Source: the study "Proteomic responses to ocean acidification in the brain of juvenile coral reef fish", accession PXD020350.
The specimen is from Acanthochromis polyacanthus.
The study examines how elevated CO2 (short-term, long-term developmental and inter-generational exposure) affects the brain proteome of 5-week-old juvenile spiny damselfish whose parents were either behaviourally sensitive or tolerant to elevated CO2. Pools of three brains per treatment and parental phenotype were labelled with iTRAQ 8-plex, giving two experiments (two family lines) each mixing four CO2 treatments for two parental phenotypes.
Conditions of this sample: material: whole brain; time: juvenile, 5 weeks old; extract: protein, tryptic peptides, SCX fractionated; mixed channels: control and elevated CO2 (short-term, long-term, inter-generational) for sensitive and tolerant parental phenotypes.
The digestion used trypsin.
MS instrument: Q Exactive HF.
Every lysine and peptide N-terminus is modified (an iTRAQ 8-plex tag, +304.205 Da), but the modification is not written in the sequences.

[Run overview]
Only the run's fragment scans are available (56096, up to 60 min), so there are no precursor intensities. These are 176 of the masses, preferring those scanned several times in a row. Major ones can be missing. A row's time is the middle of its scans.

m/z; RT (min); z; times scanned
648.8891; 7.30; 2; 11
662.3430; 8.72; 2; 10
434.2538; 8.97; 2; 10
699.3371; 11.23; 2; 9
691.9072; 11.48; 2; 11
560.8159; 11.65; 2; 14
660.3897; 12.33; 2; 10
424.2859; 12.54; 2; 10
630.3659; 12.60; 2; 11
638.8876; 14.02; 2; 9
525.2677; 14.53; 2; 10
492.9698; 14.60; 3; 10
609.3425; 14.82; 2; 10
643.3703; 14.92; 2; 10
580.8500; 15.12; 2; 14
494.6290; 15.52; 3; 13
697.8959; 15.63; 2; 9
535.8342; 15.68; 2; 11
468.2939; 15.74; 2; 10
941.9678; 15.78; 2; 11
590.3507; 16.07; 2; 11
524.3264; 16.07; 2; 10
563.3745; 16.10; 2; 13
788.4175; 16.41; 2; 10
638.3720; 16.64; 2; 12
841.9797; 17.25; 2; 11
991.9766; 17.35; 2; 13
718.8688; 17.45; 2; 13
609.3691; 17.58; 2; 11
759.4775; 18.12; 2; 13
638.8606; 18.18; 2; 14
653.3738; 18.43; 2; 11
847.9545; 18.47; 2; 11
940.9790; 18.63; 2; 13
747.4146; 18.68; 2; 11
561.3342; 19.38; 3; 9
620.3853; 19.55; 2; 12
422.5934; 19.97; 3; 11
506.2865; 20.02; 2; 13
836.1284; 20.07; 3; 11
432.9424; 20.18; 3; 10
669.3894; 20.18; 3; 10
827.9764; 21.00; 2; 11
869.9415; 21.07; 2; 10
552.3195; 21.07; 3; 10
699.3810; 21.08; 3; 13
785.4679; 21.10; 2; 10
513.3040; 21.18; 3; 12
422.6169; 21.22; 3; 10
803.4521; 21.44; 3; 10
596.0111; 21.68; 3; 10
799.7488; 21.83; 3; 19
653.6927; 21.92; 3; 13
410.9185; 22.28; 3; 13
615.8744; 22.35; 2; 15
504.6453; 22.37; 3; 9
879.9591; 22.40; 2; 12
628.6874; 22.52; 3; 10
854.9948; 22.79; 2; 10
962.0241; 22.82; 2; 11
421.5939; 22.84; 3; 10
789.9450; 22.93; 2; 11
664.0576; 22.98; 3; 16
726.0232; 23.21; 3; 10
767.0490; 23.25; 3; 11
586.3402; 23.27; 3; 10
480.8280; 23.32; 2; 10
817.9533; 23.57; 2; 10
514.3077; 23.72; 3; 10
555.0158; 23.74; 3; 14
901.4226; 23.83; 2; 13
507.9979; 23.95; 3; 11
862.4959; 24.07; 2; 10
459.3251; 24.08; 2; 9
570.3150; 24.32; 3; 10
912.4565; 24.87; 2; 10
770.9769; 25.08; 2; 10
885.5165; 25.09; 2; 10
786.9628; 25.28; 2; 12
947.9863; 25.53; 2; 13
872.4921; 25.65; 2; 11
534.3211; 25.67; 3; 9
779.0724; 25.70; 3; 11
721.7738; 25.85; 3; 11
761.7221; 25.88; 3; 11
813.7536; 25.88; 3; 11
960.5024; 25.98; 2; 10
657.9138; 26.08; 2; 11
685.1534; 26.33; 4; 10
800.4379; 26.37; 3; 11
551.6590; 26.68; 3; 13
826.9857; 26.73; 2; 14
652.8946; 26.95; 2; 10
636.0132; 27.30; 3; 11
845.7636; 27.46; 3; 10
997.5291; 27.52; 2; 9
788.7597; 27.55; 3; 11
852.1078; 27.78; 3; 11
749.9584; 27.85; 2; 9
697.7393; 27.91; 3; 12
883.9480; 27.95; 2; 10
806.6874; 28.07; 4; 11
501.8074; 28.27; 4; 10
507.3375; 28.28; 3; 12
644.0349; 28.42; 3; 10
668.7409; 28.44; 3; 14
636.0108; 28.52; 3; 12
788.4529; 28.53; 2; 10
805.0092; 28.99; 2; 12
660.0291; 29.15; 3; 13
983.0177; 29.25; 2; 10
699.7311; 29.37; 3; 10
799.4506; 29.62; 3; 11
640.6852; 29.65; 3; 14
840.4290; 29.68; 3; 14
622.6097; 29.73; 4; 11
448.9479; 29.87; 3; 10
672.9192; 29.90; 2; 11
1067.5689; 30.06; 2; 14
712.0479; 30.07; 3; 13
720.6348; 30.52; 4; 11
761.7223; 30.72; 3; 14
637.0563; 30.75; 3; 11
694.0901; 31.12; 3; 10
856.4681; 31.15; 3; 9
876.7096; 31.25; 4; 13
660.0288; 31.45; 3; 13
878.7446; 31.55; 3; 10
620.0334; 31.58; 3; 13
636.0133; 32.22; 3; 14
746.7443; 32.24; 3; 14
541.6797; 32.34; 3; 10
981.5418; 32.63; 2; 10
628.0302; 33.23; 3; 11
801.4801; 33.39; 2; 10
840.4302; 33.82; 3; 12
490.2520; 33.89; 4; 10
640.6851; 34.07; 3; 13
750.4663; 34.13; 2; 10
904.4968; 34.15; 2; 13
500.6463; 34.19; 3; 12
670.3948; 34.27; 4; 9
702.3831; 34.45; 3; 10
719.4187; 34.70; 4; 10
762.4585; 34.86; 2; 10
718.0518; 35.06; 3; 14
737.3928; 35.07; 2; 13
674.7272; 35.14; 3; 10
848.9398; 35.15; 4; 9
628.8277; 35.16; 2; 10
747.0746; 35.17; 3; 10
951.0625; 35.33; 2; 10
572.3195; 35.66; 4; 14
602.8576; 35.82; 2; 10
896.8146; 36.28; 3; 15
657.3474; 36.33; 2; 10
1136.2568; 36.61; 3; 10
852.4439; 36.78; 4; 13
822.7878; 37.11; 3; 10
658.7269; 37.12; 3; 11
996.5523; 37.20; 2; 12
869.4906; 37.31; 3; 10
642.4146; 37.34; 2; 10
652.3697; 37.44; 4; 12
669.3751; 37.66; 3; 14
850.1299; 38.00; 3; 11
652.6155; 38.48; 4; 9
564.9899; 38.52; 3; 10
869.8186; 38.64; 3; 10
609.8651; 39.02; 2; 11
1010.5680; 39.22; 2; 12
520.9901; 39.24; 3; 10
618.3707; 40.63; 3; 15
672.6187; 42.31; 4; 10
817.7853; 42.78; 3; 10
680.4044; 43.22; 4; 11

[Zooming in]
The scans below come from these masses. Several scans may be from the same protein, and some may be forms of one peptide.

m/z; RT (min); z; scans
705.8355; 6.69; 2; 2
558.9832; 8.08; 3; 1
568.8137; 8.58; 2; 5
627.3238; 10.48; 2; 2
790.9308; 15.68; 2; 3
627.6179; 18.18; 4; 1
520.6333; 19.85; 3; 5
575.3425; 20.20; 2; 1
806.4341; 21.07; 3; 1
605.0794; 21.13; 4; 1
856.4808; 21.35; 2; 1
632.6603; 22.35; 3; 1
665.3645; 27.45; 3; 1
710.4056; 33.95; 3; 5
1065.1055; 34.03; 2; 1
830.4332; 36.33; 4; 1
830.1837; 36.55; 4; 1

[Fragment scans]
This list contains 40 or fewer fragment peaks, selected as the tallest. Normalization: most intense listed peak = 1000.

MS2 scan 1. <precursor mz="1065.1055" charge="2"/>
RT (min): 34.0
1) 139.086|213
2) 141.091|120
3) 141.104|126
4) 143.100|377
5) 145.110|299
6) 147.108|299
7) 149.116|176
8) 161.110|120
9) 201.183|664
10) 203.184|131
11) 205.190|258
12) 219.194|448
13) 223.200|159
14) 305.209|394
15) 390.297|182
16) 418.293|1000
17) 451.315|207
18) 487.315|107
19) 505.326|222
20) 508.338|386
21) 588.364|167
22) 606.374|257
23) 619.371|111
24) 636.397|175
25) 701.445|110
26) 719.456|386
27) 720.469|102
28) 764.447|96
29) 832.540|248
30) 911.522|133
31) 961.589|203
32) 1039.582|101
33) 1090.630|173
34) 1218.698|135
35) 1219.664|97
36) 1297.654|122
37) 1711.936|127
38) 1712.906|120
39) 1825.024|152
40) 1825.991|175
Peptide candidates:
#1 ISTLLEEQFQQGK [99%]
Protein: 40S ribosomal protein S8 (A0A3Q1GUE1)
Fragment assignments:
b1 418.29
tag ion 305.21
b4 719.46
y2 508.34
b3 606.37
b5 832.54
b2 505.33
y1 451.32
b6 961.59
a1 390.30
y3 636.40
b7 1090.63
b3-18 588.36
b8 1218.70
y5 911.52
y12 1711.94
y8 1297.65
y3-17 619.37
b4-18 701.45
b2-18 487.32
y6 1039.58
y4 764.45

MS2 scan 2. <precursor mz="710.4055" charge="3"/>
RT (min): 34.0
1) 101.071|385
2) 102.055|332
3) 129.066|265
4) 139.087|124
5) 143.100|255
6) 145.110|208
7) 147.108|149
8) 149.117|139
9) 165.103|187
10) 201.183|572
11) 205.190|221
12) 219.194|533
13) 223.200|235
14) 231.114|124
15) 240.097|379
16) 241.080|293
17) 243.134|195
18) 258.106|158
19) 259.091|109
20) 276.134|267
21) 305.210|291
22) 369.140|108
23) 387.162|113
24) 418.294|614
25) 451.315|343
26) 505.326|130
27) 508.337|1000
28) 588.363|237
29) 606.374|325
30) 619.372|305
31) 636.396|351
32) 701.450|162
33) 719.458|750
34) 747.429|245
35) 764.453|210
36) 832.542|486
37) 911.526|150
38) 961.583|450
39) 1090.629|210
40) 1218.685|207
The same neutral mass as scan 1, at another charge and at about the same time. Shared peaks include scan 1's b6, b7, b8, y1, y2, y3, y4 and y5.
Peptide candidates:
#1 ISTLLEEQFQQGK [99%]
Protein: 40S ribosomal protein S8 (A0A3Q1GUE1)
Fragment assignments:
y2 508.34
b4 719.46
b1 418.29
b5 832.54
b6 961.58
imm(Q) 101.07
int(EQ-18) 240.10
y3 636.40
y1 451.32
imm(E) 102.06
b3 606.37
y3-17 619.37
int(EE-18) 241.08
tag ion 305.21
int(QF) 276.13
y4-17 747.43
b3-18 588.36
y4 764.45
b7 1090.63
b8 1218.69
int(LE) 243.13
b4-18 701.45
int(EQ) 258.11
y5 911.53
b2 505.33
int(EE) 259.09

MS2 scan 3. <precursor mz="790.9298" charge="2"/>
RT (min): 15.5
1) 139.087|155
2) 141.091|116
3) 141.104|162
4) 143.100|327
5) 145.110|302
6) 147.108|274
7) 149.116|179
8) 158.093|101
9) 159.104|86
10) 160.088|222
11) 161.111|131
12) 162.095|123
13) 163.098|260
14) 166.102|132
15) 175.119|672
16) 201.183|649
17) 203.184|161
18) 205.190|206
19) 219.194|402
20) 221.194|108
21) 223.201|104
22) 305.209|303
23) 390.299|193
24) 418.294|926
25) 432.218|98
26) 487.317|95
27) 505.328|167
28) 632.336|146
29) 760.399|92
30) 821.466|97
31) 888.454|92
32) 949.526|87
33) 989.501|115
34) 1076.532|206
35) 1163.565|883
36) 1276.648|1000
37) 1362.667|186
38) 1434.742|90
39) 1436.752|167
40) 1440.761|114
Peptide candidates:
#1 LSSTQQSLQER [99%]
Protein: ELKS/RAB6-interacting/CAST family member 2 (A0A3Q1EG41)
Fragment assignments:
b1 418.29
y10 1163.57
y1 175.12
y9 1076.53
a1 390.30
b2 505.33
y5 632.34
y8 989.50
y1-17 158.09
y3 432.22
b5 821.47
b2-18 487.32
y6 760.40
y7 888.45
b6 949.53

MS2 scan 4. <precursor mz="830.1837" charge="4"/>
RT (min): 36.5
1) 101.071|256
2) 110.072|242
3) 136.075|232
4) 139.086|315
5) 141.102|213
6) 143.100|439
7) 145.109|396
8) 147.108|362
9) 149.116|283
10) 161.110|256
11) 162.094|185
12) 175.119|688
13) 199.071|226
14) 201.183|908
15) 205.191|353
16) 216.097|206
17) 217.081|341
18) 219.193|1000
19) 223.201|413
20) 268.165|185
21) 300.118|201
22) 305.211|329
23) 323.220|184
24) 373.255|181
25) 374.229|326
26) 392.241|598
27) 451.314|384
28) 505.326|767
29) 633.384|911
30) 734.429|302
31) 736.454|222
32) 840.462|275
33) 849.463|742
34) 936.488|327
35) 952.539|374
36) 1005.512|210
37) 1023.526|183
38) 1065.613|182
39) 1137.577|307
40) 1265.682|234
Peptide candidates:
#1 SLQTDSSNTDTALATLEEALSEKER [99%]
Protein: ELKS/RAB6-interacting/CAST family member 2 (A0A3Q1EG41)
Fragment assignments:
b3 633.38
b2 505.33
b5 849.46
y1 175.12
b1 392.24
y5 952.54
int(TD) 217.08
tag ion 305.21
b6 936.49
b8 1137.58
b4 734.43
y12^2+ 840.46
imm(Q) 101.07
y8 1265.68
int(TD-18) 199.07
y3 736.45
b7-18 1005.51
int(NT) 216.10
b7 1023.53
y6 1065.61

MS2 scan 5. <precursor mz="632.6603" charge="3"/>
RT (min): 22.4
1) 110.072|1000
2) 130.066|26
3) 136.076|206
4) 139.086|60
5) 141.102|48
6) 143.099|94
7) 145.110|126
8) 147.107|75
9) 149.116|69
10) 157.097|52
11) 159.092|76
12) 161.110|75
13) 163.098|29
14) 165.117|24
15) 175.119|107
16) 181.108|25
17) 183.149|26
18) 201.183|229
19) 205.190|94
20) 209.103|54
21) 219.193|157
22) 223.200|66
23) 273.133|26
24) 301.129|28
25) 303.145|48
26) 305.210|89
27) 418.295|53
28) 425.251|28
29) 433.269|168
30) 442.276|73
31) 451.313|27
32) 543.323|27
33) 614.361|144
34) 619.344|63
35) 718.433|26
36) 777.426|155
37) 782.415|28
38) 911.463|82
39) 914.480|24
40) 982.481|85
Peptide candidates:
#1 QWYEAHYATPLGR [99%]
Protein: 40S ribosomal protein S8 (A0A3Q1GUE1)
Fragment assignments:
imm(H) 110.07
imm(Y) 136.08
b1 433.27
y7 777.43
y6 614.36
y1 175.12
tag ion 305.21
b5 982.48
b4 911.46
imm(W) 159.09
y4 442.28
b2 619.34
int(AH) 209.10
b3 782.42
int(HY) 301.13
y4-17 425.25
y5 543.32
int(HY-28) 273.13
int(AH-28) 181.11
y8 914.48

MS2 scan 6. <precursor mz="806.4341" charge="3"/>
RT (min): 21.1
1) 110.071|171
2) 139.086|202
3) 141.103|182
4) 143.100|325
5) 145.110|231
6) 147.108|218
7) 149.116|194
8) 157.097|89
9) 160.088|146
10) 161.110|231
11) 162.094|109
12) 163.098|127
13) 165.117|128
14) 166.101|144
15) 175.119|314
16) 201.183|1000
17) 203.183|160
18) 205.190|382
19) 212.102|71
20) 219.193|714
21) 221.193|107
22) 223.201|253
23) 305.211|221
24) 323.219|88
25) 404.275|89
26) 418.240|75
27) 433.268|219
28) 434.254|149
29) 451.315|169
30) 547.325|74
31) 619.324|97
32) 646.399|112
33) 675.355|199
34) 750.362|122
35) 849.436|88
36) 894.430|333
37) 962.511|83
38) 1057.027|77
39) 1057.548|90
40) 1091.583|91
Peptide candidates:
#1 QGEMVLEKPYSEATAR [99%]
Protein: AFG3-like AAA ATPase 2 (A0A3Q1H191)
Fragment assignments:
y8 894.43
y1 175.12
tag ion 305.21
b1 433.27
b4 750.36
b3 619.32
b7 1091.58
b5 849.44
b6 962.51
y4 418.24

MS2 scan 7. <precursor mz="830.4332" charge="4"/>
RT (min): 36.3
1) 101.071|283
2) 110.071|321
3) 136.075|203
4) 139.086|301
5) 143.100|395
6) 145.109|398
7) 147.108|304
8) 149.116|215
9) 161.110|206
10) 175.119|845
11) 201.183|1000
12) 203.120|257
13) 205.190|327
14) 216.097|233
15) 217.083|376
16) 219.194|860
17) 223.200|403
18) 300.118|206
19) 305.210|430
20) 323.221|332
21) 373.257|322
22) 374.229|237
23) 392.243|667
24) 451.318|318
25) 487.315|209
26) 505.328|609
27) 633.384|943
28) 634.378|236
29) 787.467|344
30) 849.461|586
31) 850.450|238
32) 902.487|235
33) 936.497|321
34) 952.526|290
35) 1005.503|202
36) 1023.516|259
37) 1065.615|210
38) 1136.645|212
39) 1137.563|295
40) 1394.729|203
Peptide candidates:
#1 SLQTDSSNTDTALATLEEALSEKER with an M+1 precursor [98%]
Protein: ELKS/RAB6-interacting/CAST family member 2 (A0A3Q1EG41)
Fragment assignments:
b3 633.38
y1 175.12
b1 392.24
b2 505.33
b5 849.46
tag ion 305.21
b6 936.50
b8 1137.56
y5 952.53
imm(Q) 101.07
b7 1023.52
y7 1136.65
y6 1065.62
b2-18 487.32
y9 1394.73
b7-18 1005.50

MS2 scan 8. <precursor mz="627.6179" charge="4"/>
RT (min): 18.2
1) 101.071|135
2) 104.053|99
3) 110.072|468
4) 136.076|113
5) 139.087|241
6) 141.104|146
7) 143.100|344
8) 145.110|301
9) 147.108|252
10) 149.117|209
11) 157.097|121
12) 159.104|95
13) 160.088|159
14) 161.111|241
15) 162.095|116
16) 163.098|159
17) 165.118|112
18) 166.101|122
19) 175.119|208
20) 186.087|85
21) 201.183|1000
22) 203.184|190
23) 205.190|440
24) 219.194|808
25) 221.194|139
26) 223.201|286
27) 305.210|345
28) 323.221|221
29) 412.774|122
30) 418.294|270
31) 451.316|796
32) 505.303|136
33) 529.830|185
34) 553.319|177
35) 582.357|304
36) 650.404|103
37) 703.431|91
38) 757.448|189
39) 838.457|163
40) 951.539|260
Peptide candidates: none found

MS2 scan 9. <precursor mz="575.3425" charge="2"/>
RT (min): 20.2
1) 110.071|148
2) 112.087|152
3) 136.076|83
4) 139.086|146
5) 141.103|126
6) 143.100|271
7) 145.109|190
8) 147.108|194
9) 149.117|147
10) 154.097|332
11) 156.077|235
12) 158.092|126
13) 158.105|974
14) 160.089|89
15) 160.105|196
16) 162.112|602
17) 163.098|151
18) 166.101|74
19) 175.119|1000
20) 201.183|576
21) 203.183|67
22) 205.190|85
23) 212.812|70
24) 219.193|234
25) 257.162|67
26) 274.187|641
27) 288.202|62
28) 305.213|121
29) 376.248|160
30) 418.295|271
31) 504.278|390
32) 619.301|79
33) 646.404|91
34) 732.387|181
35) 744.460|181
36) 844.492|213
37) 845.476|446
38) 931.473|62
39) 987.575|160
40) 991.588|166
Peptide candidates:
#1 LIDTEVR [99%]
Protein: AFG3-like AAA ATPase 2 (A0A3Q1H191)
Fragment assignments:
y1 175.12
y2 274.19
y4 504.28
b1 418.30
y6 732.39
imm(R-17) 112.09
y1-17 158.09
tag ion 305.21
b3 646.40
y5 619.30
y2-17 257.16

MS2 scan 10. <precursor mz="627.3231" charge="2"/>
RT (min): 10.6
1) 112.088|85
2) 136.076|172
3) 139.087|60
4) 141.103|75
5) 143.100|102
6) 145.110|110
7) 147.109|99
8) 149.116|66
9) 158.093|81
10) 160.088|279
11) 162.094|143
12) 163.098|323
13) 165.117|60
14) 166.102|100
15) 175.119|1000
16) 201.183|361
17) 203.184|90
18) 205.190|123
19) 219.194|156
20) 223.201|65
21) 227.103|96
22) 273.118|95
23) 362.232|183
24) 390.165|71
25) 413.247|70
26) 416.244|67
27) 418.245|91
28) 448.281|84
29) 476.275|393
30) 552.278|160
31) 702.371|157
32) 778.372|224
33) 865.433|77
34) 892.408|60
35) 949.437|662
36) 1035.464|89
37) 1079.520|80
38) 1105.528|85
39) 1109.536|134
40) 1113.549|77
Peptide candidates:
#1 GNPEYVDR [99%]
Protein: ELKS/RAB6-interacting/CAST family member 2 (A0A3Q1EG41)
Fragment assignments:
y1 175.12
b2 476.28
y6 778.37
b1 362.23
imm(Y) 136.08
y4 552.28
b4 702.37
int(PE) 227.10
y2-17 273.12
imm(R-17) 112.09
a2 448.28
y1-17 158.09
b7 1079.52
b5 865.43
int(PEY) 390.17
y7 892.41

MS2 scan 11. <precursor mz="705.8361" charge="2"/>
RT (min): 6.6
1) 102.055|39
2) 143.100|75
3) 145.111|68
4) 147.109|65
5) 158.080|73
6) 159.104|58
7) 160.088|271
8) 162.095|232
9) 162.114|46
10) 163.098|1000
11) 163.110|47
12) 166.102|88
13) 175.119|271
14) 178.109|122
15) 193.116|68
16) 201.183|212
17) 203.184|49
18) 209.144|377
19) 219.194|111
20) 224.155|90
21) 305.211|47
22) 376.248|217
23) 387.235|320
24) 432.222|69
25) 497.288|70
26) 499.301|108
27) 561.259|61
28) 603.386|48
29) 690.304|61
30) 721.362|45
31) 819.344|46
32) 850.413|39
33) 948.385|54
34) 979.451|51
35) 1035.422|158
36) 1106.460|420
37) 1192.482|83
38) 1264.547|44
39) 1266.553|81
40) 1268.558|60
Peptide candidates:
#1 ASEEEEQER [99%]
Protein: ELKS/RAB6-interacting/CAST family member 2 (A0A3Q1EG41)
Fragment assignments:
y1 175.12
b1 376.25
y8 1035.42
y3 432.22
y4 561.26
y5 690.30
y7 948.39
b6 979.45
tag ion 305.21
y6 819.34
b4 721.36
b5 850.41
imm(E) 102.06

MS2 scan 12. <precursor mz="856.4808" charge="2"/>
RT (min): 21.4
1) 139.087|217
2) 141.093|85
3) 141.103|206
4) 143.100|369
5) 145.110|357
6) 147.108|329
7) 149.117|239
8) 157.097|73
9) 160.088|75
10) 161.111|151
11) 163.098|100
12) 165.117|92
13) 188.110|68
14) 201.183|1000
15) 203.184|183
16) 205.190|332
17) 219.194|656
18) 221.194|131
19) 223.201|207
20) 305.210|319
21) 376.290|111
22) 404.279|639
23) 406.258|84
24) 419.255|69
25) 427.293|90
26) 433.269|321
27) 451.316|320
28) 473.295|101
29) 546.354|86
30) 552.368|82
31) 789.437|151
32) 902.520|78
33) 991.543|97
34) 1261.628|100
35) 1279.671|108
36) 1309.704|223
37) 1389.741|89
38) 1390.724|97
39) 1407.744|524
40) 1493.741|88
Peptide candidates:
#1 QLQDLTEEK [85%]
#2 QLQDLNDEK with an M+1 precursor [5%]
Protein: ELKS/RAB6-interacting/CAST family member 2 (A0A3Q1EG41)
Fragment assignments for the first candidate:
b1 433.27
y1 451.32
tag ion 305.21
b4 789.44
b2 546.35
b5 902.52

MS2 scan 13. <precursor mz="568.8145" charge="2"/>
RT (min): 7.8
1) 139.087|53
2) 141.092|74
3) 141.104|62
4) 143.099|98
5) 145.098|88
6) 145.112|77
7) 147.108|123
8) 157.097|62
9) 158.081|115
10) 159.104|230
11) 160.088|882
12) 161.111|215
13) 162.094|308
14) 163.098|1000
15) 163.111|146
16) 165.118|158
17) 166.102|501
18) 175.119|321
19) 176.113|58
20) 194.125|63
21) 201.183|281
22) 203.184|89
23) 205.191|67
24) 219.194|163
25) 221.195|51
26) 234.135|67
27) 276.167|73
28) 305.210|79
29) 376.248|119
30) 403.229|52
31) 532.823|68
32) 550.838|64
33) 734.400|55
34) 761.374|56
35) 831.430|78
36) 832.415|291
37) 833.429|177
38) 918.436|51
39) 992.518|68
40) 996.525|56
Peptide candidates:
#1 AQTEVER [90%]
Protein: ELKS/RAB6-interacting/CAST family member 2 (A0A3Q1EG41)
Fragment assignments:
y1 175.12
b1 376.25
tag ion 305.21
y6 761.37
b4 734.40
y3 403.23

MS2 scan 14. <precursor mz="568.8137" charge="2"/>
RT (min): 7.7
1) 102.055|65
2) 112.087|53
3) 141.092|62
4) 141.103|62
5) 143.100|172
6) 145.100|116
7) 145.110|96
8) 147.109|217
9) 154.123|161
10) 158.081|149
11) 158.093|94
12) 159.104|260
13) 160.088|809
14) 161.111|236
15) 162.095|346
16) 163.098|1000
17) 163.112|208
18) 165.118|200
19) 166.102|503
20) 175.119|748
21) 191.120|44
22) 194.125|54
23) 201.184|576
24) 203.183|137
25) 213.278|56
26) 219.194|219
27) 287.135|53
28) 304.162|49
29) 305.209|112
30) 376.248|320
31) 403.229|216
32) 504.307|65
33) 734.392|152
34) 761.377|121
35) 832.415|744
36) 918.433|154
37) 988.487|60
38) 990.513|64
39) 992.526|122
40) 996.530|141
The same precursor as scan 13 and at about the same time. The peaks in common include that scan's b1, b4, y1, y3 and y6.
Peptide candidates:
#1 AQTEVER [99%]
Protein: ELKS/RAB6-interacting/CAST family member 2 (A0A3Q1EG41)
Fragment assignments:
y1 175.12
b1 376.25
y3 403.23
b4 734.39
y6 761.38
y1-17 158.09
b2 504.31
imm(E) 102.06
imm(R-17) 112.09
y2-17 287.14
y2 304.16

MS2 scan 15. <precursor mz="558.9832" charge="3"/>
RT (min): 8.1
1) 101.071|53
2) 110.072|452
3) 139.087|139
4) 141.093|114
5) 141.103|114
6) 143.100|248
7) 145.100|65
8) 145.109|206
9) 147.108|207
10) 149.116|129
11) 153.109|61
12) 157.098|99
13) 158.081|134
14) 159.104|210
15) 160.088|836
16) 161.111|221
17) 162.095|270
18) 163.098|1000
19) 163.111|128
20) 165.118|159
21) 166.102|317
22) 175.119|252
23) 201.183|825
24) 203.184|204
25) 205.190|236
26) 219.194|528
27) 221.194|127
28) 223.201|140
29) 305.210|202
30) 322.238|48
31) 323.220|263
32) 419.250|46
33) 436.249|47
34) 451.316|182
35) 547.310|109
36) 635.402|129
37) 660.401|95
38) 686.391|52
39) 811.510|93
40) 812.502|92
Peptide candidates:
#1 NQLHQDPSK [90%]
Protein: ELKS/RAB6-interacting/CAST family member 2 (A0A3Q1EG41)
Fragment assignments:
imm(H) 110.07
tag ion 305.21
y1 451.32
y3 635.40
b2 547.31
b3 660.40
imm(Q) 101.07
b1 419.25

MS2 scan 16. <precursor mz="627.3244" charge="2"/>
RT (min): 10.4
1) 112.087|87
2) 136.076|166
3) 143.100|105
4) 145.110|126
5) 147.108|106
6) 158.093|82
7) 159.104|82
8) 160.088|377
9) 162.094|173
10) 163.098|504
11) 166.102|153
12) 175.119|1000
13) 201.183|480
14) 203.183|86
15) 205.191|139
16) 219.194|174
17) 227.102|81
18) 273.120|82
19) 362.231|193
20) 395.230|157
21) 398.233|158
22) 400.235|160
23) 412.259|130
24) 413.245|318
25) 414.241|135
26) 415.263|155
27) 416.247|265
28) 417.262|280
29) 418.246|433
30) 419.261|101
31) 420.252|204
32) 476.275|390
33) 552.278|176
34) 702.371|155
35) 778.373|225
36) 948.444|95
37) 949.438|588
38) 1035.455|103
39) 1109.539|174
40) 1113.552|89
Same precursor as scan 10 and at about the same time. Shared peaks include scan 10's b1, b2, b4, y1, y4 and y6.
Peptide candidates:
#1 GNPEYVDR [99%]
Protein: ELKS/RAB6-interacting/CAST family member 2 (A0A3Q1EG41)
Fragment assignments:
y1 175.12
b2 476.28
y6 778.37
b1 362.23
y4 552.28
imm(Y) 136.08
b4 702.37
imm(R-17) 112.09
y1-17 158.09
y2-17 273.12

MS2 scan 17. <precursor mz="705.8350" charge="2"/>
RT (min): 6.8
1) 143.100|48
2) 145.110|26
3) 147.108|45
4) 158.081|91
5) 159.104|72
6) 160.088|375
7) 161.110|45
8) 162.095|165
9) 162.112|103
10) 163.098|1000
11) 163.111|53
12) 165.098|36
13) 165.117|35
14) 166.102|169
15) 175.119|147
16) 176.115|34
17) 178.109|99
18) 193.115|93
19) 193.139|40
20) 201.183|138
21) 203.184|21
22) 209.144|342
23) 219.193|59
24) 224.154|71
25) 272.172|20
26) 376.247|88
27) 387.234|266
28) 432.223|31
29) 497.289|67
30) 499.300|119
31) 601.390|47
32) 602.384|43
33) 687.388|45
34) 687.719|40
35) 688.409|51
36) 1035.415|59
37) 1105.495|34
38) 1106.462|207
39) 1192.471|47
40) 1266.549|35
The same precursor as scan 11 and at about the same time. Recurring here: that scan's b1, y1, y3 and y8.
Peptide candidates:
#1 ASEEEEQER [90%]
Protein: ELKS/RAB6-interacting/CAST family member 2 (A0A3Q1EG41)
Fragment assignments:
y1 175.12
b1 376.25
y8 1035.42
y3 432.22

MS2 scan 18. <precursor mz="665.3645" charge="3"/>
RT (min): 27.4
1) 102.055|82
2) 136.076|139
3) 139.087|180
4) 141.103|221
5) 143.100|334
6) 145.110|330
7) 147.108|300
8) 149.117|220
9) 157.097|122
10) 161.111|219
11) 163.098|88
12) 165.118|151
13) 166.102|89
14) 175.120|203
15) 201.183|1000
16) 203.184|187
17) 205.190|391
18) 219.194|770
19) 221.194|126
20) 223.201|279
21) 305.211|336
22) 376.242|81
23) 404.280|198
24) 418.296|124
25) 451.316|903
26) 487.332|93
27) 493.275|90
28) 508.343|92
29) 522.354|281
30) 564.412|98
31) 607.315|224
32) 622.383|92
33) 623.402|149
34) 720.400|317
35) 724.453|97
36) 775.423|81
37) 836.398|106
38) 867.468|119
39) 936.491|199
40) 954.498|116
Peptide candidates:
#1 GMGGLFSVSETTAK with an M+1 precursor [99%]
Protein: AFG3-like AAA ATPase 2 (A0A3Q1H191)
Fragment assignments:
y1 451.32
tag ion 305.21
b5 720.40
y2 522.35
b4 607.32
b7-18 936.49
y3 623.40
b6 867.47
b7 954.50
y4 724.45
b2 493.28
imm(E) 102.06

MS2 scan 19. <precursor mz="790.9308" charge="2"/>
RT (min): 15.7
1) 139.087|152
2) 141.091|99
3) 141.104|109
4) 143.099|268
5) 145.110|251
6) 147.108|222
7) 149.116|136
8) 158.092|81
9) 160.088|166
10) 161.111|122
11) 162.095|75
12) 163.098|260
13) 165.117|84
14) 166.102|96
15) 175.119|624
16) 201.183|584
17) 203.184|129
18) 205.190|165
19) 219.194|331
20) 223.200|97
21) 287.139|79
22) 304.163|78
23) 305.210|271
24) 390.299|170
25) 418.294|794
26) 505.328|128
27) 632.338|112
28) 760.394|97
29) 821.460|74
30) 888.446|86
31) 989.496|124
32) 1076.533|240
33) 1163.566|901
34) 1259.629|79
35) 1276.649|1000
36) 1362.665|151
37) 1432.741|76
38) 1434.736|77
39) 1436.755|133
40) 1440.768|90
Same precursor as scan 3 and at about the same time. Shared peaks include scan 3's b5, y1, y5, y6, y7, y8, y9 and y10.
Peptide candidates:
#1 LSSTQQSLQER [99%]
Protein: ELKS/RAB6-interacting/CAST family member 2 (A0A3Q1EG41)
Fragment assignments:
y10 1163.57
b1 418.29
y1 175.12
tag ion 305.21
y9 1076.53
a1 390.30
b2 505.33
y8 989.50
y5 632.34
y6 760.39
y7 888.45
y1-17 158.09
y2-17 287.14
y2 304.16
b5 821.46

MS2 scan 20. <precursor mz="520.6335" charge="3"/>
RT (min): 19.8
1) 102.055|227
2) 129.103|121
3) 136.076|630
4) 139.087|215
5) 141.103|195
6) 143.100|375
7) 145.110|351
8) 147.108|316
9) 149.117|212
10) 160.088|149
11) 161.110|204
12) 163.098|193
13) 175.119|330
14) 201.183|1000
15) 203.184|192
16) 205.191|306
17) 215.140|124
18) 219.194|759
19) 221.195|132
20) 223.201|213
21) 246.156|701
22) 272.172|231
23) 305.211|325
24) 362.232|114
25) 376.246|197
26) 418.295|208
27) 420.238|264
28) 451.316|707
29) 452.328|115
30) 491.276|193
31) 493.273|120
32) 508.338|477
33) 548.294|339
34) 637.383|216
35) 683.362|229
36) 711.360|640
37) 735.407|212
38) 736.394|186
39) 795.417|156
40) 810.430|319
Peptide candidates:
#1 ADGYVLEGK [99%]
Protein: 40S ribosomal protein S8 (A0A3Q1GUE1)
Fragment assignments:
y1 451.32
y2-17^2+ 246.16
b4 711.36
imm(Y) 136.08
y2 508.34
b3 548.29
tag ion 305.21
b5 810.43
a4 683.36
imm(E) 102.06
y3 637.38
b1 376.25
b2 491.28

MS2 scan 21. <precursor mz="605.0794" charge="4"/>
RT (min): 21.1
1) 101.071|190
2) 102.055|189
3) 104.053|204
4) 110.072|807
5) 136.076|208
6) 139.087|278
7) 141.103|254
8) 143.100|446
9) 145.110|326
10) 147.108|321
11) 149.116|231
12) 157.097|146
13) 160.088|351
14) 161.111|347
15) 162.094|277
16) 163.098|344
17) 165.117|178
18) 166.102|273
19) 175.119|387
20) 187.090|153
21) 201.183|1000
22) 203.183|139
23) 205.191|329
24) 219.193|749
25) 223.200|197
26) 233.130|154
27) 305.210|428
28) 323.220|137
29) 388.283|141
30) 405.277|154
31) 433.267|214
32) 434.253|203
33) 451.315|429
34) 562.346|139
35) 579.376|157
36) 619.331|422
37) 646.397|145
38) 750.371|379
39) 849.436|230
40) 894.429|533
Same neutral mass as scan 6, in a different charge state and at about the same time. Shared peaks include scan 6's b1, b3, b4, b5, y1 and y8.
Peptide candidates:
#1 QGEMVLEKPYSEATAR [90%]
Protein: AFG3-like AAA ATPase 2 (A0A3Q1H191)
Fragment assignments:
y8 894.43
tag ion 305.21
b3 619.33
y1 175.12
b4 750.37
b5 849.44
b1 433.27
imm(Y) 136.08
imm(M) 104.05
imm(Q) 101.07
imm(E) 102.06
a1 405.28

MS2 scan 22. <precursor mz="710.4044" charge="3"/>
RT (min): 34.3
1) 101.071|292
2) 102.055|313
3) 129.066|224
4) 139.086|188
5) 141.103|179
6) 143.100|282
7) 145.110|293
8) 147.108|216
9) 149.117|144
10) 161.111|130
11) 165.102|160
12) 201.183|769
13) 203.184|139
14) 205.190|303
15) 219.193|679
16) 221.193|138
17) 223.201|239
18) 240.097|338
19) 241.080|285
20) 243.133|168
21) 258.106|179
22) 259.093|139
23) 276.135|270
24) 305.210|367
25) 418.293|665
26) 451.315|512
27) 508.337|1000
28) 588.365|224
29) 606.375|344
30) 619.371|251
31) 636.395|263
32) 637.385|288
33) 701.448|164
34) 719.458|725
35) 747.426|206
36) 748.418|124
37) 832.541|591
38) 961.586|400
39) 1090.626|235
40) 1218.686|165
Same precursor as scan 2 and at about the same time. The peaks in common include scan 2's b4, b5, b6, b7, b8, y1, y2 and y3.
Peptide candidates:
#1 ISTLLEEQFQQGK [99%]
Protein: 40S ribosomal protein S8 (A0A3Q1GUE1)
Fragment assignments:
y2 508.34
b4 719.46
b1 418.29
b5 832.54
y1 451.32
b6 961.59
tag ion 305.21
b3 606.38
int(EQ-18) 240.10
imm(E) 102.06
imm(Q) 101.07
int(EE-18) 241.08
int(QF) 276.14
y3 636.40
y3-17 619.37
b7 1090.63
b3-18 588.37
y4-17 747.43
int(EQ) 258.11
int(LE) 243.13
b8 1218.69
b4-18 701.45
int(EE) 259.09

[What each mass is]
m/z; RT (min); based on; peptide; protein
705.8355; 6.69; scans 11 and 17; ASEEEEQER; ELKS/RAB6-interacting/CAST family member 2 (A0A3Q1EG41)
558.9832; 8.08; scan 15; NQLHQDPSK; ELKS/RAB6-interacting/CAST family member 2 (A0A3Q1EG41)
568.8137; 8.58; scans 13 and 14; AQTEVER; ELKS/RAB6-interacting/CAST family member 2 (A0A3Q1EG41)
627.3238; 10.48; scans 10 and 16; GNPEYVDR; ELKS/RAB6-interacting/CAST family member 2 (A0A3Q1EG41)
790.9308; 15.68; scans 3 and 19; LSSTQQSLQER; ELKS/RAB6-interacting/CAST family member 2 (A0A3Q1EG41)
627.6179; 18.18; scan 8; unassigned; -
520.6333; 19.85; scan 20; ADGYVLEGK; 40S ribosomal protein S8 (A0A3Q1GUE1)
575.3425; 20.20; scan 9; LIDTEVR; AFG3-like AAA ATPase 2 (A0A3Q1H191)
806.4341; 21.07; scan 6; QGEMVLEKPYSEATAR; AFG3-like AAA ATPase 2 (A0A3Q1H191)
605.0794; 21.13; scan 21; QGEMVLEKPYSEATAR; AFG3-like AAA ATPase 2 (A0A3Q1H191)
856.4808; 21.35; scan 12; QLQDLTEEK; ELKS/RAB6-interacting/CAST family member 2 (A0A3Q1EG41)
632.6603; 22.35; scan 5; QWYEAHYATPLGR; 40S ribosomal protein S8 (A0A3Q1GUE1)
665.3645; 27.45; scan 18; GMGGLFSVSETTAK with an M+1 precursor; AFG3-like AAA ATPase 2 (A0A3Q1H191)
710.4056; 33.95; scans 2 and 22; ISTLLEEQFQQGK; 40S ribosomal protein S8 (A0A3Q1GUE1)
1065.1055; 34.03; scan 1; ISTLLEEQFQQGK; 40S ribosomal protein S8 (A0A3Q1GUE1)
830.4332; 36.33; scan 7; SLQTDSSNTDTALATLEEALSEKER with an M+1 precursor; ELKS/RAB6-interacting/CAST family member 2 (A0A3Q1EG41)
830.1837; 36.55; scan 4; SLQTDSSNTDTALATLEEALSEKER; ELKS/RAB6-interacting/CAST family member 2 (A0A3Q1EG41)

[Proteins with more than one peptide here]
- Scans 1, 2, 5, 20 and 22: 3 peptides of 40S ribosomal protein S8 (A0A3Q1GUE1). These scans cover residues 121-133, 168-180 and 195-203 of its 218 residues.
- Scans 3, 4, 7, 10, 11, 12, 13, 14, 15, 16, 17 and 19: 7 peptides of ELKS/RAB6-interacting/CAST family member 2 (A0A3Q1EG41). These scans cover residues 339-347, 383-391, 531-539, 590-614, 731-738, 756-762 and 853-863 of its 970 residues.
- Scans 6, 9, 18 and 21: 3 peptides of AFG3-like AAA ATPase 2 (A0A3Q1H191). These scans cover residues 342-355 and 738-760 of its 862 residues.